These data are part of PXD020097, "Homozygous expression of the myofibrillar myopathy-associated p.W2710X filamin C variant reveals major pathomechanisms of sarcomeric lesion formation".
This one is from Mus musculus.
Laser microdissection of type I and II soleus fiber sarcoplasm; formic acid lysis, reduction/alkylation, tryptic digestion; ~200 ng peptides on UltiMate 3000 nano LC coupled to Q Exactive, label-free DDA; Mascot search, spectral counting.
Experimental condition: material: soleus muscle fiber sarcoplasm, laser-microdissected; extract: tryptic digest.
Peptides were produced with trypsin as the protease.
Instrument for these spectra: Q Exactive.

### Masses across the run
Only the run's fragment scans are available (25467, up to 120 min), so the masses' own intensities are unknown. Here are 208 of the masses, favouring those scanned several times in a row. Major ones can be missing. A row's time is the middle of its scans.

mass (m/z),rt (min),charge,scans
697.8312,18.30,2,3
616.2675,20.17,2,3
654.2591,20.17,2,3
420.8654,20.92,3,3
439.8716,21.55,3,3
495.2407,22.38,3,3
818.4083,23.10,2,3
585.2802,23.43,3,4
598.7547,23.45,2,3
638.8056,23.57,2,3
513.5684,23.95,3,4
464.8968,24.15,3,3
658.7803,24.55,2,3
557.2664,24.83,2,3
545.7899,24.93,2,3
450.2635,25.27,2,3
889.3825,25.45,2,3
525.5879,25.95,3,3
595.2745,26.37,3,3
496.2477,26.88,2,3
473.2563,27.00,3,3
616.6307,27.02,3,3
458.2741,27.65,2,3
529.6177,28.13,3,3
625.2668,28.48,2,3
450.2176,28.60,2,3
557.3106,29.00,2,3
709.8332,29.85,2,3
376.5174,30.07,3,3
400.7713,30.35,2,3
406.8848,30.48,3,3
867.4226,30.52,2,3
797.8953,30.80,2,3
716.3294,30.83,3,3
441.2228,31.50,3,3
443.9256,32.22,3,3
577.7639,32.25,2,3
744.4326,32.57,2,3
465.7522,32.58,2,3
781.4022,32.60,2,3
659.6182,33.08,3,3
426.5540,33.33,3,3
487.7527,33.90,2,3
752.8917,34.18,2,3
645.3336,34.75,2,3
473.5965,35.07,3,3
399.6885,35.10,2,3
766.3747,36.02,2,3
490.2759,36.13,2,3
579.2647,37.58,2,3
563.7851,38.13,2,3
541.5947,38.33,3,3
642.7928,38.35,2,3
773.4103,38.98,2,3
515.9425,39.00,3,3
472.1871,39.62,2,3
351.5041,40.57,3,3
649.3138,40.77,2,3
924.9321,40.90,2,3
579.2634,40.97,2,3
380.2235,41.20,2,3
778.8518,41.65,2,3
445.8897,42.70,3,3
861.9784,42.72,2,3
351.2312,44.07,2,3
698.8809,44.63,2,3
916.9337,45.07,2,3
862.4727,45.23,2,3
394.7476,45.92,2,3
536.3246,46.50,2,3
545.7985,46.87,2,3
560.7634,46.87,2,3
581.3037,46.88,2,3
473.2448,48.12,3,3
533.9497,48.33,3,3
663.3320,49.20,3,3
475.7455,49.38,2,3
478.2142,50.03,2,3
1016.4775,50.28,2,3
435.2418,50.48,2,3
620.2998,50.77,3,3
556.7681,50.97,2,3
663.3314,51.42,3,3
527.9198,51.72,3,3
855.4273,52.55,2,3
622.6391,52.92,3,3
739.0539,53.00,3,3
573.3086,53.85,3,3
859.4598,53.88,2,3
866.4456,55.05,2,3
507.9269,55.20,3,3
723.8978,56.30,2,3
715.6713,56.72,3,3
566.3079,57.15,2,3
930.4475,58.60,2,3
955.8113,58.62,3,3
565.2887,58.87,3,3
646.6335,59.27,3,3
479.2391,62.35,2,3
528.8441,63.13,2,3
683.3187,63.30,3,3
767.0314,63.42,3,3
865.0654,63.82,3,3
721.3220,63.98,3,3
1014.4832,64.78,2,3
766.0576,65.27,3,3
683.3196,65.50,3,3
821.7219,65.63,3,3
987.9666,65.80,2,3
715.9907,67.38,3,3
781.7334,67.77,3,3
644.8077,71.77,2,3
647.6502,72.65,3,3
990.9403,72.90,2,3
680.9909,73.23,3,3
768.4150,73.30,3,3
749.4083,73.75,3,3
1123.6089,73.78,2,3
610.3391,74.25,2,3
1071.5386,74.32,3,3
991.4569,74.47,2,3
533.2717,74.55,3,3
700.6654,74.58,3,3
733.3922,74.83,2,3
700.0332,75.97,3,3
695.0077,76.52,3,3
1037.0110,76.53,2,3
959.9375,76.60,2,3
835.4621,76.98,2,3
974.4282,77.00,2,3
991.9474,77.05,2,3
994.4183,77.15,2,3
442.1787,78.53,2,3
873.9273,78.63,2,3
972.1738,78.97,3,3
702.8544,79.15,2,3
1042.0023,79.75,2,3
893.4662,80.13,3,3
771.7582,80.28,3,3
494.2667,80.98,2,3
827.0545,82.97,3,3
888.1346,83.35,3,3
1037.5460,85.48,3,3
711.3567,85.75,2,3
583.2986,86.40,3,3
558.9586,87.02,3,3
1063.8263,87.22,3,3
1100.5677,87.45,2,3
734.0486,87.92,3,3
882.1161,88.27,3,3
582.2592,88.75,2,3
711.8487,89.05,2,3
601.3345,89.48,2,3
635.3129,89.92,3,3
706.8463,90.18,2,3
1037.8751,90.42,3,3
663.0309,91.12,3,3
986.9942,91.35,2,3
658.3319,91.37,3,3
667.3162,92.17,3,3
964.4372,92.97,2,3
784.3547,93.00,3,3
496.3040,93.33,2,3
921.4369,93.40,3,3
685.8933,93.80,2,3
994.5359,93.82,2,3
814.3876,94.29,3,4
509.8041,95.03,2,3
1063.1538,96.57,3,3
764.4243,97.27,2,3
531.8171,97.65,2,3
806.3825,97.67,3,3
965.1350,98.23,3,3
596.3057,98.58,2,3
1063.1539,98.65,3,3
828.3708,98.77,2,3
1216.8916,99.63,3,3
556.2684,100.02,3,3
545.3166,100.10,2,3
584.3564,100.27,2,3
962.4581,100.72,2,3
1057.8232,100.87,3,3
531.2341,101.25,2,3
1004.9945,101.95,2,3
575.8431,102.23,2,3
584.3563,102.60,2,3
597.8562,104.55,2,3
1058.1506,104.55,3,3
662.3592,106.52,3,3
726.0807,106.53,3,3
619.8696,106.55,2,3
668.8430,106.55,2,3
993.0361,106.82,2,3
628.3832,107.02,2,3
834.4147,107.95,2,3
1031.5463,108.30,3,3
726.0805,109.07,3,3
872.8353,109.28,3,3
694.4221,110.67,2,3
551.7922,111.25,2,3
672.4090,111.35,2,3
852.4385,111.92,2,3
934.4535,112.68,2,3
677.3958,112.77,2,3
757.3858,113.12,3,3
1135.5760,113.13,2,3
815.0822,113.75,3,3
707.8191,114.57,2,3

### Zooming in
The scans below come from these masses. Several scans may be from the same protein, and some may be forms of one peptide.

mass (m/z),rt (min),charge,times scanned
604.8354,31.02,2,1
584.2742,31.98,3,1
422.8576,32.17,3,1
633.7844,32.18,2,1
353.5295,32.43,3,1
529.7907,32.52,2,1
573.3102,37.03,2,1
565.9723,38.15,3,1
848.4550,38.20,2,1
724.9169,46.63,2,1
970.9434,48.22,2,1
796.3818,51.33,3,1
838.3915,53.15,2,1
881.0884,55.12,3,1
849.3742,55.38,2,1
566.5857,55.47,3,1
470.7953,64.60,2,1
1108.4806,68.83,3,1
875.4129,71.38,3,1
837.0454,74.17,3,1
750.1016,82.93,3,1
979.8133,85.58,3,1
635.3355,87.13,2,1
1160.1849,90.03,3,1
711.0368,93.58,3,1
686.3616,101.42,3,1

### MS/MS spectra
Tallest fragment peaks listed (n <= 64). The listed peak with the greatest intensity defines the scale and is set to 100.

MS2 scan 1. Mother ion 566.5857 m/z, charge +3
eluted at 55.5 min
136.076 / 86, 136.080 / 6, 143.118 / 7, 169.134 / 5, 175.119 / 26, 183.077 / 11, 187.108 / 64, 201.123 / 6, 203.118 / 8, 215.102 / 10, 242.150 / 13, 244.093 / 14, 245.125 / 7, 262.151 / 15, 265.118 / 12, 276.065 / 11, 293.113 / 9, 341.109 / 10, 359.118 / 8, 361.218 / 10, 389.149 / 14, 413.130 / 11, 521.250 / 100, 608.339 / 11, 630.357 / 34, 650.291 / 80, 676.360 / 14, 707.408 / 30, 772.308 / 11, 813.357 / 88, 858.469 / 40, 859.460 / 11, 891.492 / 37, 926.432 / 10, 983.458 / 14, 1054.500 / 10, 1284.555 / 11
Assignment: DVAQDDAGLYEC[Carbamidomethyl]VSR
Estimated confidence: high, 99%
From: Obscurin (Obscn, A2AAJ9)
Annotated peaks: {"Y immonium": 136.076, "y1": 175.119, "a2": 187.108, "b2": 215.102, "AGL internal": 242.150, "QD internal": 244.093, "y2-NH3": 245.125, "y2": 262.151, "YE-CO internal": 265.118, "YE internal": 293.113, "QDD internal": 359.118, "y3": 361.218, "EC[Carbamidomethyl]V internal": 389.149, "y4": 521.250, "y5": 650.291, "b8": 772.308, "y6": 813.357, "y7": 926.432, "y8": 983.458, "y9": 1054.500, "y11": 1284.555}

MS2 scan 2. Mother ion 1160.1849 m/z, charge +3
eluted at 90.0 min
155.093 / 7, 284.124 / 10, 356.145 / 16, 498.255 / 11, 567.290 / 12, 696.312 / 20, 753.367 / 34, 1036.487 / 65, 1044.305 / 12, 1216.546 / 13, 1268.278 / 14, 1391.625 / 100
Assignment: SPAELSEEELFLSADEGPGEPEEPADWQTYR
Estimated confidence: low, 60%
From: Obscurin (Obscn, A2AAJ9), if the peptide is right
Annotated peaks: {"EGP internal": 284.124, "EPE internal": 356.145, "b5": 498.255, "y4": 567.290, "y11++": 696.312, "y5": 753.367, "y8": 1036.487, "y11": 1391.625}

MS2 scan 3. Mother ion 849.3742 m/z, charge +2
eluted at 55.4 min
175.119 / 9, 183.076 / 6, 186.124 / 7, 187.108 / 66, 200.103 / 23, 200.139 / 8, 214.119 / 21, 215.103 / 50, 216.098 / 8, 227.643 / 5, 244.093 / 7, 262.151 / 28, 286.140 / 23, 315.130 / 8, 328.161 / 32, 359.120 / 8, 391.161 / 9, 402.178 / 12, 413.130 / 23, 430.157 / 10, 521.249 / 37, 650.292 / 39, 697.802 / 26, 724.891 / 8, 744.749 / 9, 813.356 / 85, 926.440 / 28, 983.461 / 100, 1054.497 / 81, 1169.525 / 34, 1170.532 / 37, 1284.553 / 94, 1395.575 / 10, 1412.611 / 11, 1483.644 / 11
The same neutral mass as scan 1, in a different charge state and at about the same time. Recurring here: scan 1's y2, y4, y5, y6, y7, y8, y9 and y11.
Assignment: DVAQDDAGLYEC[Carbamidomethyl]VSR
Estimated confidence: high, 99%
From: Obscurin (Obscn, A2AAJ9)
Annotated peaks: {"y1": 175.119, "a2": 187.108, "AQ internal": 200.103, "b2": 215.103, "QD-CO internal": 216.098, "QD internal": 244.093, "y2": 262.151, "b3": 286.140, "AQD internal": 315.130, "QDD internal": 359.120, "AQDD internal": 430.157, "y4": 521.249, "y5": 650.292, "y12-H2O++": 697.802, "y6": 813.356, "y7": 926.440, "y8": 983.461, "y9": 1054.497, "y10": 1169.525, "y10 13C": 1170.532, "y11": 1284.553, "y12-NH3": 1395.575, "y12": 1412.611, "y13": 1483.644}

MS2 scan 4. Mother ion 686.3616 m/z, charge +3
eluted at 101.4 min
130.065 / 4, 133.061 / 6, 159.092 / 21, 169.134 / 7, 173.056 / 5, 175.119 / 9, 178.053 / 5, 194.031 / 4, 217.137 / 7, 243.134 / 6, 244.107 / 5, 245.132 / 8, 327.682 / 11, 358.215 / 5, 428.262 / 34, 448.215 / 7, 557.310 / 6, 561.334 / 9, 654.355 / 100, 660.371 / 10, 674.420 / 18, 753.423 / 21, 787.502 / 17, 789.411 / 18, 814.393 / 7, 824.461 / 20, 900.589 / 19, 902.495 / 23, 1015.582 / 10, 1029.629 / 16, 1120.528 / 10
Assignment: TGDTAIFWVELAVPEGPVR
Estimated confidence: fairly high, 90%
From: Obscurin (Obscn, A2AAJ9)
Annotated peaks: {"W immonium": 159.092, "GD internal": 173.056, "y1": 175.119, "EL internal": 243.134, "y6++": 327.682, "y4": 428.262, "y6": 654.355, "y7": 753.423, "y8": 824.461, "b10": 1120.528}

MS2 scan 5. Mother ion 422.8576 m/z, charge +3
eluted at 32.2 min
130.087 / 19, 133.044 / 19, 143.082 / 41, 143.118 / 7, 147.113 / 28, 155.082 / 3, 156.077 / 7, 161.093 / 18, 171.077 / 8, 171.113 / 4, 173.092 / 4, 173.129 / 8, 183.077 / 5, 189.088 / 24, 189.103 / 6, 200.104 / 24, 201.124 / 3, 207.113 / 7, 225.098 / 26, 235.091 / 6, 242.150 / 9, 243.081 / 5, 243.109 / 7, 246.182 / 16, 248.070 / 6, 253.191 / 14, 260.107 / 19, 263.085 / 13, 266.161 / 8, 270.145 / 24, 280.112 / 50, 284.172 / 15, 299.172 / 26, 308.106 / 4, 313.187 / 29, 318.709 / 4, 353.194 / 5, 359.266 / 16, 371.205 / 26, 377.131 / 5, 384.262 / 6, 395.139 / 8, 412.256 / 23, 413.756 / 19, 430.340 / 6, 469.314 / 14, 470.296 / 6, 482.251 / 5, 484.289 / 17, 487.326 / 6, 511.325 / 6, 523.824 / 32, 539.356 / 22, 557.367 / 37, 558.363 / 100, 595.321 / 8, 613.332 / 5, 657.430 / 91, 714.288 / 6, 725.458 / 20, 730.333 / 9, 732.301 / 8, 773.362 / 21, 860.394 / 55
Assignment: VC[Carbamidomethyl]FSC[Carbamidomethyl]ELSHK
Estimated confidence: high, 99%
From: Obscurin (Obscn, A2AAJ9)
Annotated peaks: {"y1-NH3": 130.087, "C(cam) immonium": 133.044, "y1": 147.113, "b2": 260.107, "y2-H2O": 266.161, "y2": 284.172, "y3-H2O": 353.194, "y3": 371.205, "y4": 484.289, "y5-H2O": 595.321, "y5": 613.332, "y6": 773.362, "y7": 860.394}

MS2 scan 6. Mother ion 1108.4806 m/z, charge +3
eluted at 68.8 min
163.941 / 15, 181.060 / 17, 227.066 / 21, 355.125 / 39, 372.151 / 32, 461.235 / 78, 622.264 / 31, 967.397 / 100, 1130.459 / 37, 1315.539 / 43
Assignment: QDGAVC[Carbamidomethyl]ELQIHDLDVEDAGQYSC[Carbamidomethyl]VC[Carbamidomethyl]GQEK
Estimated confidence: low, 60%
From: Obscurin (Obscn, A2AAJ9), if the peptide is right
Annotated peaks: {"b2-NH3": 227.066, "b4-NH3": 355.125, "b4": 372.151, "y4": 461.235, "y8": 967.397, "y9": 1130.459, "y11": 1315.539}

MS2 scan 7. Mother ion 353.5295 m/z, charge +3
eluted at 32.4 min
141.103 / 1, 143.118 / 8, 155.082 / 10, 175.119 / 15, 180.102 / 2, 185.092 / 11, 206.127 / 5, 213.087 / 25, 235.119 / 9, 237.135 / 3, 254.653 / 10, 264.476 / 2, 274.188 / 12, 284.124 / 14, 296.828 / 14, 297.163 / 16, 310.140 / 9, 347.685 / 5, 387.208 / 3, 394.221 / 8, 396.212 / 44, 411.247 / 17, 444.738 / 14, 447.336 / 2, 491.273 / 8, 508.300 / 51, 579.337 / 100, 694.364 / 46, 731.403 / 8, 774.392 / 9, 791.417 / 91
Assignment: LGPPDAPHVR
Estimated confidence: high, 99%
From: Obscurin (Obscn, A2AAJ9)
Annotated peaks: {"a2": 143.118, "GP internal": 155.082, "y1": 175.119, "PD-CO internal": 185.092, "y3++": 206.127, "PD internal": 213.087, "PH internal": 235.119, "HV internal": 237.135, "y4++": 254.653, "y7+++": 264.476, "y2": 274.188, "PDA internal": 284.124, "y8+++": 296.828, "y8+++ 13C": 297.163, "PPD internal": 310.140, "y6++": 347.685, "y7-H2O++": 387.208, "y3-NH3": 394.221, "y7++": 396.212, "y3": 411.247, "y8++": 444.738, "y4-NH3": 491.273, "y4": 508.300, "y5": 579.337, "y6": 694.364, "y7-NH3": 774.392, "y7": 791.417}

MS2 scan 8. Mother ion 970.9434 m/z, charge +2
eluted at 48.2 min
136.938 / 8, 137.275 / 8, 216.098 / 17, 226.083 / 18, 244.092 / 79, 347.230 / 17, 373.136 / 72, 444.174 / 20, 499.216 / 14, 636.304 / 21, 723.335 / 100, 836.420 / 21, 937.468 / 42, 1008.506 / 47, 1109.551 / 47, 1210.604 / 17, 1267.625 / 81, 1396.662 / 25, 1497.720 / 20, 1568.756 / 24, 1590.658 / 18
Assignment: NEEATEGTTATLSC[Carbamidomethyl]ELSK
Estimated confidence: high, 99%
From: Obscurin (Obscn, A2AAJ9)
Annotated peaks: {"a2": 216.098, "b2-H2O": 226.083, "b2": 244.092, "y3": 347.230, "b3": 373.136, "b4": 444.174, "y5": 636.304, "y6": 723.335, "y7": 836.420, "y8": 937.468, "y9": 1008.506, "y10": 1109.551, "y11": 1210.604, "y12": 1267.625, "y13": 1396.662, "y14": 1497.720, "y15": 1568.756}

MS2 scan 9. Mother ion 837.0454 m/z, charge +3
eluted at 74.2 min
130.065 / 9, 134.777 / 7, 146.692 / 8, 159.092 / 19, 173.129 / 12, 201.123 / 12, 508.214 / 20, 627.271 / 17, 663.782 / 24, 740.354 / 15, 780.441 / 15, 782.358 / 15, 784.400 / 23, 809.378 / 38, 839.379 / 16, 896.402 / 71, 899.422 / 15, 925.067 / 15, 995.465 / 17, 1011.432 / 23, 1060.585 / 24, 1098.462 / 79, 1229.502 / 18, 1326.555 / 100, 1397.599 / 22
Assignment: SDHSVTLSWVAPMSDGGGGLC[Carbamidomethyl]GYR
Estimated confidence: fairly high, 90%
From: Obscurin (Obscn, A2AAJ9)
Annotated peaks: {"W immonium": 159.092, "VT-CO internal": 173.129, "VT internal": 201.123, "b5-H2O": 508.214, "b6": 627.271, "y13++": 663.782, "b7": 740.354, "y7": 782.358, "b8-H2O": 809.378, "y8": 839.379, "y9": 896.402, "b9-H2O": 995.465, "y10": 1011.432, "y11": 1098.462, "y12": 1229.502, "y13": 1326.555, "y14": 1397.599}

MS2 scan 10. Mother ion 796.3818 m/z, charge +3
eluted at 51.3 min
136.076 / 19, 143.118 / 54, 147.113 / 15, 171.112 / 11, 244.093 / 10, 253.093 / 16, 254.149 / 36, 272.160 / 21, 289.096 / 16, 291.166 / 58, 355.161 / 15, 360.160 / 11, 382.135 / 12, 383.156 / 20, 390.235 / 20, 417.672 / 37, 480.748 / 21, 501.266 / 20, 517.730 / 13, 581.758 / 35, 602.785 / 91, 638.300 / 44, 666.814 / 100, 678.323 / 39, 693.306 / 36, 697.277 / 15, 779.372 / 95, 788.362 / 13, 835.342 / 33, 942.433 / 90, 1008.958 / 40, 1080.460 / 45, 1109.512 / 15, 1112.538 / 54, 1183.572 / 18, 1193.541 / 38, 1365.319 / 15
Assignment: GLTVHDLSHEDAGLYTC[Carbamidomethyl]QVGSK
Estimated confidence: high, 99%
From: Obscurin (Obscn, A2AAJ9)
Annotated peaks: {"Y immonium": 136.076, "a2": 143.118, "y1": 147.113, "b2": 171.112, "DAG internal": 244.093, "HD internal": 253.093, "b3-H2O": 254.149, "b3": 272.160, "C[Carbamidomethyl]Q internal": 289.096, "y3": 291.166, "HED internal": 382.135, "y4": 390.235, "b9++": 480.748, "y5-NH3": 501.266, "b11++": 602.785, "b12++": 638.300, "b13++": 666.814, "y6": 678.323, "y7": 779.372, "y8": 942.433, "y18++": 1008.958, "y10": 1112.538, "y11": 1183.572}

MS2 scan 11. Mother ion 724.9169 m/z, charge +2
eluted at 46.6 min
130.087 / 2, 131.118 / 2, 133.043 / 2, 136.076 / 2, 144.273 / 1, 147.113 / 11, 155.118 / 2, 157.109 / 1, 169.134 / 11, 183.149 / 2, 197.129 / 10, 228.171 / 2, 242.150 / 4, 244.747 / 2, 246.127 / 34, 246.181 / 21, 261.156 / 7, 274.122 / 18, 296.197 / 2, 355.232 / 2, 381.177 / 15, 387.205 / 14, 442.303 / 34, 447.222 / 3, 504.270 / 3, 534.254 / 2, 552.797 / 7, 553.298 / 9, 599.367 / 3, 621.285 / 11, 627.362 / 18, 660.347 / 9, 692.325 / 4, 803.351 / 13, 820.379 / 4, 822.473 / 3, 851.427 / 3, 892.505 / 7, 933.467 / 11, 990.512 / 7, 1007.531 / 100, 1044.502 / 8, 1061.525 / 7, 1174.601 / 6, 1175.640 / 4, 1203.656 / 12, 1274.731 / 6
Assignment: RPPLYPPADPVVK
Estimated confidence: high, 99%
From: Obscurin (Obscn, A2AAJ9)
Annotated peaks: {"y1-NH3": 130.087, "Y immonium": 136.076, "y1": 147.113, "PV-CO internal": 169.134, "PV internal": 197.129, "y2-H2O": 228.171, "y2": 246.181, "PVV internal": 296.197, "PPAD internal": 381.177, "y4": 442.303, "b9++": 504.270, "b10++": 552.797, "b10++ 13C": 553.298, "a5": 599.367, "b5": 627.362, "y8": 822.473, "b8": 892.505, "b9-NH3": 990.512, "b9": 1007.531, "b11": 1203.656}

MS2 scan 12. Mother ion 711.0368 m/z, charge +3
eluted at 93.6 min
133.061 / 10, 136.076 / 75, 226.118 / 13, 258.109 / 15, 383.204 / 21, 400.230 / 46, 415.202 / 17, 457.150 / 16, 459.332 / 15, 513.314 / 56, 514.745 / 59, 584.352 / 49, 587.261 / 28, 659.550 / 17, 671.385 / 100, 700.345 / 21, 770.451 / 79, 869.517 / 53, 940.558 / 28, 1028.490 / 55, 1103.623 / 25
Assignment: QNC[Carbamidomethyl]ALLEQAYAVVSALPQR
Estimated confidence: high, 99%
From: Obscurin (Obscn, A2AAJ9)
Annotated peaks: {"Y immonium": 136.076, "PQ internal": 226.118, "EQ internal": 258.109, "y3-NH3": 383.204, "y3": 400.230, "b4-NH3": 457.150, "y4": 513.314, "y5": 584.352, "b5": 587.261, "y6": 671.385, "b6": 700.345, "y7": 770.451, "y8": 869.517, "y9": 940.558, "b9": 1028.490, "y10": 1103.623}

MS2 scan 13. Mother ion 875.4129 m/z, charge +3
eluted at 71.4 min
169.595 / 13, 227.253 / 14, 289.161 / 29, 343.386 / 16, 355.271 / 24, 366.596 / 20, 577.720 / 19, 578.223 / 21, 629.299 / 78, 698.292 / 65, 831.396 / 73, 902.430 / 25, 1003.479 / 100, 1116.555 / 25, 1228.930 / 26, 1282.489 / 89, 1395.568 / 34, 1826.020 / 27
Assignment: C[Carbamidomethyl]QLSHEGC[Carbamidomethyl]Q[Ammonia-loss]AQLLITATTPQDGGR
Estimated confidence: very low, 20%
Also possible: C[Carbamidomethyl]Q[Ammonia-loss]LSHEGC[Carbamidomethyl]QAQLLITATTPQDGGR - very low, 20%
These differ only in where the modification sits.
From: Obscurin (Obscn, A2AAJ9), if the peptide is right
Annotated peaks for the first candidate: {"y3": 289.161, "b10++": 577.720, "b10++ 13C": 578.223, "y6": 629.299, "b12++": 698.292, "y8": 831.396, "y9": 902.430, "y10": 1003.479, "y11": 1116.555, "b11": 1282.489, "b12": 1395.568}

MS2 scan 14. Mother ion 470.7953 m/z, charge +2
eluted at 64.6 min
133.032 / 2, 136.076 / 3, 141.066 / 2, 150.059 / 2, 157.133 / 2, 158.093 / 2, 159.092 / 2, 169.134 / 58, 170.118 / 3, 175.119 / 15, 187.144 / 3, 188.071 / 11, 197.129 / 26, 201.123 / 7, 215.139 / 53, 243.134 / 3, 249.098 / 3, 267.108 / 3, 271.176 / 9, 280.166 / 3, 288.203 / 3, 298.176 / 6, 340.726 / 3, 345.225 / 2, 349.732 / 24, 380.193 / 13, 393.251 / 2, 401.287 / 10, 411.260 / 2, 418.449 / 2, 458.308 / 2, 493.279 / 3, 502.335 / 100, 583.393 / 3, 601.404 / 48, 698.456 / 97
Assignment: ELPVTLLR
Estimated confidence: high, 99%
From: Obscurin (Obscn, A2AAJ9)
Annotated peaks: {"y1-NH3": 158.093, "PV-CO internal": 169.134, "y1": 175.119, "PV internal": 197.129, "VT internal": 201.123, "a2": 215.139, "b2": 243.134, "y2-NH3": 271.176, "PVT-H2O internal": 280.166, "y2": 288.203, "PVT internal": 298.176, "y6-H2O++": 340.726, "y6++": 349.732, "y3": 401.287, "LPVT internal": 411.260, "y4": 502.335, "y5-H2O": 583.393, "y5": 601.404, "y6": 698.456}

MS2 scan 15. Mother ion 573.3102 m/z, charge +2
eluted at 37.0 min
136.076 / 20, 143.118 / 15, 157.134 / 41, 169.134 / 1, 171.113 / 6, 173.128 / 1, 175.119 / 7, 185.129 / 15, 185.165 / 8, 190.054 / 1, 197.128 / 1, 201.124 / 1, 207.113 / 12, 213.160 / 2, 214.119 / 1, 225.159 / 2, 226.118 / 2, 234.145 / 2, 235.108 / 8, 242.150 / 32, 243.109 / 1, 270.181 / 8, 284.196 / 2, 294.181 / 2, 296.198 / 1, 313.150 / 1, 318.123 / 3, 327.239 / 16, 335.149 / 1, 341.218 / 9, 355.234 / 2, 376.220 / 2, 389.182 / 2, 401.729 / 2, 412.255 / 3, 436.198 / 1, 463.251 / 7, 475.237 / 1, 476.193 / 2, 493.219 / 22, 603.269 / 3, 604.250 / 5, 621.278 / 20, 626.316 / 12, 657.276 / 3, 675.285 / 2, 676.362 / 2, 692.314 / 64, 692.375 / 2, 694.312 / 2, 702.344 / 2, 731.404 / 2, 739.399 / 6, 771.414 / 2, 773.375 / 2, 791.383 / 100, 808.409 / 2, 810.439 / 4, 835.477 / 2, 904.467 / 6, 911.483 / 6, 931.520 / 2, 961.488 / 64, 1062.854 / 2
Assignment: AIGIVAQGTC[Carbamidomethyl]R
Estimated confidence: high, 99%
From: Obscurin (Obscn, A2AAJ9)
Annotated peaks: {"IG-CO internal": 143.118, "a2": 157.134, "IG internal": 171.113, "y1": 175.119, "b2": 185.129, "IV-CO internal": 185.165, "IV internal": 213.160, "b3": 242.150, "GIV internal": 270.181, "IGI internal": 284.196, "y2-NH3": 318.123, "a4": 327.239, "y2": 335.149, "GIVA internal": 341.218, "b4": 355.234, "IVAQ internal": 412.255, "y3": 436.198, "y4-NH3": 476.193, "y4": 493.219, "y5-H2O": 603.269, "y5-NH3": 604.250, "y5": 621.278, "y6-NH3": 675.285, "y6": 692.314, "y7-H2O": 773.375, "y7": 791.383, "y8": 904.467, "y9": 961.488}
Further peaks fit a co-eluting peptide: YATALYSAASK, 2+, precursor 573.30. Ions: y2 234.145, b2 235.108, y4 376.220, y5 463.251, y6 626.316, y7 739.399, y8 810.439, y9 911.483

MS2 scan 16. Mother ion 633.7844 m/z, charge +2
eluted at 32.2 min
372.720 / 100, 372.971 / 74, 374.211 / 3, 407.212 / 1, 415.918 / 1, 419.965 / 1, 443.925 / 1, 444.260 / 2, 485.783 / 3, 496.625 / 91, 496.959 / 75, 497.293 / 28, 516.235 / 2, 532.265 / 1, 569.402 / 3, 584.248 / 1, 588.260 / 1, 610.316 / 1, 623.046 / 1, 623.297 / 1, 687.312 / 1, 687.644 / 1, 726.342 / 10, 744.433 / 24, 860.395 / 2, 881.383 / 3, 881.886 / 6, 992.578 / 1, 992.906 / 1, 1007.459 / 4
Assignment: VC[Carbamidomethyl]FSC[Carbamidomethyl]ELSHK
Estimated confidence: fairly high, 90%
From: Obscurin (Obscn, A2AAJ9)
Annotated peaks: {"y9++": 584.248, "y7": 860.395, "y8": 1007.459}

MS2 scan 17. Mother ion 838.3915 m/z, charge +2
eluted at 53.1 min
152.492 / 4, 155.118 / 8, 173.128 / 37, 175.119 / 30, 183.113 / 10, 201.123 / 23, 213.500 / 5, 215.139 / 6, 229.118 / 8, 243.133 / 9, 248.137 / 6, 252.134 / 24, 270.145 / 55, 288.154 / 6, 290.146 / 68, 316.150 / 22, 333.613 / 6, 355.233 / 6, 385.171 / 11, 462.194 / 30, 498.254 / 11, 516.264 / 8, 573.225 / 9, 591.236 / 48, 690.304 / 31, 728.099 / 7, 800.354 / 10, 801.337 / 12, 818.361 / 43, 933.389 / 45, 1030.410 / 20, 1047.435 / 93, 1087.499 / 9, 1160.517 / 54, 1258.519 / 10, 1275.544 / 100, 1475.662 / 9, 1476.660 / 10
Assignment: LSSIDLNDQVEGDDR
Estimated confidence: high, 99%
From: Obscurin (Obscn, A2AAJ9)
Annotated peaks: {"a2": 173.128, "y1": 175.119, "b2-H2O": 183.113, "b2": 201.123, "ID internal": 229.118, "b3-H2O": 270.145, "b3": 288.154, "y2": 290.146, "SID internal": 316.150, "y4": 462.194, "b5-H2O": 498.254, "b5": 516.264, "y5-H2O": 573.225, "y5": 591.236, "y6": 690.304, "y7-H2O": 800.354, "y7-NH3": 801.337, "y7": 818.361, "y8": 933.389, "y9-NH3": 1030.410, "y9": 1047.435, "y10": 1160.517, "y11-NH3": 1258.519, "y11": 1275.544, "y13": 1475.662, "y13 13C": 1476.660}

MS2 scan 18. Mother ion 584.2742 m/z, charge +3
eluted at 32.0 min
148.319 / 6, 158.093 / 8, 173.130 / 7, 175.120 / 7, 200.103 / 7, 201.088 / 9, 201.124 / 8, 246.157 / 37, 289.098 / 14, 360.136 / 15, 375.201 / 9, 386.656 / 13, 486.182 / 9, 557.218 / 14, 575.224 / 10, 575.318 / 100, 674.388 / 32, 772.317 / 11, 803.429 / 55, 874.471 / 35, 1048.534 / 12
Assignment: C[Carbamidomethyl]QAGSAQSSAEVTVEAR
Estimated confidence: high, 99%
From: Obscurin (Obscn, A2AAJ9)
Annotated peaks: {"y1-NH3": 158.093, "VT-CO internal": 173.130, "y1": 175.120, "QA internal": 200.103, "AE internal": 201.088, "VT internal": 201.124, "y2": 246.157, "b2": 289.098, "b3": 360.136, "y3": 375.201, "b5-H2O": 486.182, "b6-H2O": 557.218, "b6": 575.224, "y5": 575.318, "y6": 674.388, "y7": 803.429, "y8": 874.471, "y10": 1048.534}

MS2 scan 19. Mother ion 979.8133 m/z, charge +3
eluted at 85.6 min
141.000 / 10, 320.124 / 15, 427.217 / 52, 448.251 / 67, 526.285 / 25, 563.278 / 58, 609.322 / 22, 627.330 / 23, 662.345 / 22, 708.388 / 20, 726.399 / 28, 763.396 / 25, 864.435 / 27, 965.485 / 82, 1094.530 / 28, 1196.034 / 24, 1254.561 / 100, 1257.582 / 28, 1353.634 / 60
Assignment: PLTDVTVTEGEDLTLVC[Carbamidomethyl]ETTTVDSSVR
Estimated confidence: high, 99%
From: Obscurin (Obscn, A2AAJ9)
Annotated peaks: {"b4": 427.217, "y4": 448.251, "b5": 526.285, "y5": 563.278, "b6-H2O": 609.322, "b6": 627.330, "y6": 662.345, "b7-H2O": 708.388, "b7": 726.399, "y7": 763.396, "y8": 864.435, "y9": 965.485, "y10": 1094.530, "y11": 1254.561, "b12": 1257.582, "y12": 1353.634}

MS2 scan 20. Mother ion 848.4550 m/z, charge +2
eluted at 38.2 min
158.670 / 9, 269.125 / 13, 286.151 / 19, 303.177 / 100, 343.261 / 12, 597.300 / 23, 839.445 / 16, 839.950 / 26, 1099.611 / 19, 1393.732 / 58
Assignment: ERPVDITKPLEDQR
Estimated confidence: low, 60%
From: Obscurin (Obscn, A2AAJ9), if the peptide is right
Annotated peaks: {"b2-NH3": 269.125, "b2": 286.151, "y2": 303.177, "b5": 597.300, "parent-H2O++": 839.445, "parent-NH3++": 839.950, "y9": 1099.611, "b12": 1393.732}

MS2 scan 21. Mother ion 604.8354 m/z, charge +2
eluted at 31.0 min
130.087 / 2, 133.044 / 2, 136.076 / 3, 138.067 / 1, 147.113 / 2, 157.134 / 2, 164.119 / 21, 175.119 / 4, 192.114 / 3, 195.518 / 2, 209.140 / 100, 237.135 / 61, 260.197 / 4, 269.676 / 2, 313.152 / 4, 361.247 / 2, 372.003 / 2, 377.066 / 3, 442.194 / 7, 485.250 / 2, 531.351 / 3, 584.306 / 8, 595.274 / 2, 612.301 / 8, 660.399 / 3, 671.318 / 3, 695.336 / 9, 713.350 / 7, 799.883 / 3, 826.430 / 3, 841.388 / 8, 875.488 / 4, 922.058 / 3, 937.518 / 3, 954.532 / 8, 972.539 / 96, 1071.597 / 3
Assignment: HVPSQEGLTLK
Estimated confidence: high, 99%
From: Obscurin (Obscn, A2AAJ9)
Annotated peaks: {"y1-NH3": 130.087, "y1": 147.113, "a2": 209.140, "b2": 237.135, "y2": 260.197, "PSQ internal": 313.152, "y3": 361.247, "PSQE internal": 442.194, "y5": 531.351, "PSQEGL internal": 612.301, "y6": 660.399, "y8": 875.488, "y9-H2O": 954.532, "y9": 972.539}

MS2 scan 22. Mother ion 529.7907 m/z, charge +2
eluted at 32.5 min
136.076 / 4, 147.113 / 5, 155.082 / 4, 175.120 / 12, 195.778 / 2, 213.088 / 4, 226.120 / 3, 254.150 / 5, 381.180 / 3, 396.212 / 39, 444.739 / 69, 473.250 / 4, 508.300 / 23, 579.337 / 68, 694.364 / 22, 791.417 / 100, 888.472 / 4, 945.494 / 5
Same neutral mass as scan 7, in a different charge state and at about the same time. The peaks in common include that scan's y1, y4, y5, y6, y7, y7++ and y8++.
Assignment: LGPPDAPHVR
Estimated confidence: high, 99%
From: Obscurin (Obscn, A2AAJ9)
Annotated peaks: {"GP internal": 155.082, "y1": 175.120, "PD internal": 213.088, "PPDA internal": 381.180, "y7++": 396.212, "y8++": 444.739, "y9++": 473.250, "y4": 508.300, "y5": 579.337, "y6": 694.364, "y7": 791.417, "y8": 888.472, "y9": 945.494}

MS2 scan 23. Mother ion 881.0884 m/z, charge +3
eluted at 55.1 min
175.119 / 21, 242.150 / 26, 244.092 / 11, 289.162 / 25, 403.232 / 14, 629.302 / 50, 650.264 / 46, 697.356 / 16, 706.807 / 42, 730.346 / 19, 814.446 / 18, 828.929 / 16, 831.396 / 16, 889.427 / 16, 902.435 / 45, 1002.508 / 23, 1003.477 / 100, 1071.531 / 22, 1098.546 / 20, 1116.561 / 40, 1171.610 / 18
Assignment: C[Carbamidomethyl]QLSHEGC[Carbamidomethyl]QAQLLITATTPQDGGR
Estimated confidence: fairly high, 90%
From: Obscurin (Obscn, A2AAJ9)
Annotated peaks: {"y1": 175.119, "QL internal": 242.150, "QD internal": 244.092, "y3": 289.162, "y6": 629.302, "b11++": 650.264, "b12++": 706.807, "y7": 730.346, "y8": 831.396, "y9": 902.435, "y10": 1003.477, "y11-H2O": 1098.546, "y11": 1116.561}

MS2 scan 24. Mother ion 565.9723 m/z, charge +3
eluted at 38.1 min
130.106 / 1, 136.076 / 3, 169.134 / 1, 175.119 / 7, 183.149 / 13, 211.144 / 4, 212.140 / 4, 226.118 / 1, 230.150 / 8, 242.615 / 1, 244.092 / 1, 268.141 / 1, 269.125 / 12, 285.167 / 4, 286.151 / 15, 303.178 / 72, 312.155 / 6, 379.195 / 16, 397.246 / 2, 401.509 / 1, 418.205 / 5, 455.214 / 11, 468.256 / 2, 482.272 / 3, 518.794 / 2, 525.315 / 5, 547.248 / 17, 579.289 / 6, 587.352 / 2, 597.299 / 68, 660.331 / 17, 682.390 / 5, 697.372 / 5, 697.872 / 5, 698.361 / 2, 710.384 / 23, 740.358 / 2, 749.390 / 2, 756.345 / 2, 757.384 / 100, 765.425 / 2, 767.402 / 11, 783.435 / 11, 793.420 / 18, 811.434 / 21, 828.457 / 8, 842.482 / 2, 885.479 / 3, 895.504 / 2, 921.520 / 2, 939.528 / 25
Assignment: ERPVDITKPLEDQR
Estimated confidence: high, 99%
From: Obscurin (Obscn, A2AAJ9)
Annotated peaks: {"y1": 175.119, "PL-CO internal": 183.149, "PL internal": 211.144, "TK-H2O internal": 212.140, "TK internal": 230.150, "DQ internal": 244.092, "b2-H2O": 268.141, "b2-NH3": 269.125, "y2-H2O": 285.167, "b2": 286.151, "y2": 303.178, "PVD internal": 312.155, "y6++": 379.195, "y3": 418.205, "PLED internal": 455.214, "RPVD internal": 468.256, "b4": 482.272, "b9++": 518.794, "y4": 547.248, "b5-H2O": 579.289, "b5": 597.299, "y5": 660.331, "a6": 682.390, "b12++": 697.372, "b12++ 13C": 697.872, "b6": 710.384, "y6-NH3": 740.358, "y6": 757.384, "a7": 783.435, "b7-H2O": 793.420, "b7": 811.434, "y7": 885.479, "b8-H2O": 921.520, "b8": 939.528}

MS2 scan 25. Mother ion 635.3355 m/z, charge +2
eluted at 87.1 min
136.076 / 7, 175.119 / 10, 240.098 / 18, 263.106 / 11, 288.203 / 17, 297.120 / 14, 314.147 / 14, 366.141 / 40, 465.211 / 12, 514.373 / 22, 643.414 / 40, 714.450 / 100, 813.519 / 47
Assignment: [Gln->pyro-Glu]-QQGC[Carbamidomethyl]VAELLLR
Estimated confidence: high, 99%
From: Obscurin (Obscn, A2AAJ9)
Annotated peaks: {"y1": 175.119, "b2": 240.098, "y2": 288.203, "b3": 297.120, "y4": 514.373, "y5": 643.414, "y6": 714.450, "y7": 813.519}

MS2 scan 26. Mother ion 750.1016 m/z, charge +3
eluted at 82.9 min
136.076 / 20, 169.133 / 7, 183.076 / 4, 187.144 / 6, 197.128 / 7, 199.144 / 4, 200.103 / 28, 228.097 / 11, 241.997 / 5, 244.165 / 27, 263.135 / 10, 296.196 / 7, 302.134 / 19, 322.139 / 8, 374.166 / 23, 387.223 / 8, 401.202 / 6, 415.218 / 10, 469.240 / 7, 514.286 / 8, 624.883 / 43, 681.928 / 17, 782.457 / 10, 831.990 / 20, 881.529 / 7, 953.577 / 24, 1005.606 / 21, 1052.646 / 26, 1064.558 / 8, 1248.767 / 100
Assignment: SSAQLVVSDIPVVLTRPLEPK
Estimated confidence: fairly high, 90%
From: Obscurin (Obscn, A2AAJ9)
Annotated peaks: {"PV-CO internal": 169.133, "PV internal": 197.128, "VV internal": 199.144, "AQ internal": 200.103, "b3-H2O": 228.097, "y2": 244.165, "PVV internal": 296.196, "VSD internal": 302.134, "b4": 374.166, "VVSD internal": 401.202, "VSDI internal": 415.218, "b5-H2O": 469.240, "y11++": 624.883, "y14++": 782.457, "y15++": 831.990, "y16++": 881.529, "y8": 953.577, "y9": 1052.646, "y11": 1248.767}

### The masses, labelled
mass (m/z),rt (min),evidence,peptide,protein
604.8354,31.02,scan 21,HVPSQEGLTLK,Obscn
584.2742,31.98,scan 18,C[Carbamidomethyl]QAGSAQSSAEVTVEAR,Obscn
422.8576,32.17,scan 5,VC[Carbamidomethyl]FSC[Carbamidomethyl]ELSHK,Obscn
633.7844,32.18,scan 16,VC[Carbamidomethyl]FSC[Carbamidomethyl]ELSHK,Obscn
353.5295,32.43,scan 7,LGPPDAPHVR,Obscn
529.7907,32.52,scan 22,LGPPDAPHVR,Obscn
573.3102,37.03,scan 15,AIGIVAQGTC[Carbamidomethyl]R,Obscn
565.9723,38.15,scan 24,ERPVDITKPLEDQR,Obscn
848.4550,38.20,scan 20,ERPVDITKPLEDQR (uncertain),"Obscn, if the peptide is right"
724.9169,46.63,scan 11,RPPLYPPADPVVK,Obscn
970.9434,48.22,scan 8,NEEATEGTTATLSC[Carbamidomethyl]ELSK,Obscn
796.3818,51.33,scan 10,GLTVHDLSHEDAGLYTC[Carbamidomethyl]QVGSK,Obscn
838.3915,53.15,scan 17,LSSIDLNDQVEGDDR,Obscn
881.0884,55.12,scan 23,C[Carbamidomethyl]QLSHEGC[Carbamidomethyl]QAQLLITATTPQDGGR,Obscn
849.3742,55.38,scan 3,DVAQDDAGLYEC[Carbamidomethyl]VSR,Obscn
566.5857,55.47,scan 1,DVAQDDAGLYEC[Carbamidomethyl]VSR,Obscn
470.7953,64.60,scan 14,ELPVTLLR,Obscn
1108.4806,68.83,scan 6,QDGAVC[Carbamidomethyl]ELQIHDLDVEDAGQYSC[Carbamidomethyl]VC[Carbamidomethyl]GQEK (uncertain),"Obscn, if the peptide is right"
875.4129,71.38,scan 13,C[Carbamidomethyl]QLSHEGC[Carbamidomethyl]Q[Ammonia-loss]AQLLITATTPQDGGR (only a guess),"Obscn, if the peptide is right"
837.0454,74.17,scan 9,SDHSVTLSWVAPMSDGGGGLC[Carbamidomethyl]GYR,Obscn
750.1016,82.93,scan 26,SSAQLVVSDIPVVLTRPLEPK,Obscn
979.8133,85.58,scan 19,PLTDVTVTEGEDLTLVC[Carbamidomethyl]ETTTVDSSVR,Obscn
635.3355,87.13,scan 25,[Gln->pyro-Glu]-QQGC[Carbamidomethyl]VAELLLR,Obscn
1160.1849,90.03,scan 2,SPAELSEEELFLSADEGPGEPEEPADWQTYR (uncertain),"Obscn, if the peptide is right"
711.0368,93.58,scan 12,QNC[Carbamidomethyl]ALLEQAYAVVSALPQR,Obscn
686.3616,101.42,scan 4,TGDTAIFWVELAVPEGPVR,Obscn

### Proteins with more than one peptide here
- Scans 1, 3, 4, 5, 7, 8, 9, 10, 11, 12, 14, 15, 16, 17, 18, 19, 21, 22, 23, 24, 25 and 26: 19 peptides of Obscurin (Obscn, A2AAJ9). These scans cover residues 149-158, 432-450, 508-520, 765-779, 2642-2652, 2719-2726, 2890-2910, 2972-2988, 3007-3016, 3134-3155, 3256-3269, 3393-3403, 3533-3559, 3573-3596, 3890-3907, 4884-4894, 5481-5504, 6804-6822 and 6902-6916 of its 8886 residues. Scans 2, 6, 13 and 20 may belong here too.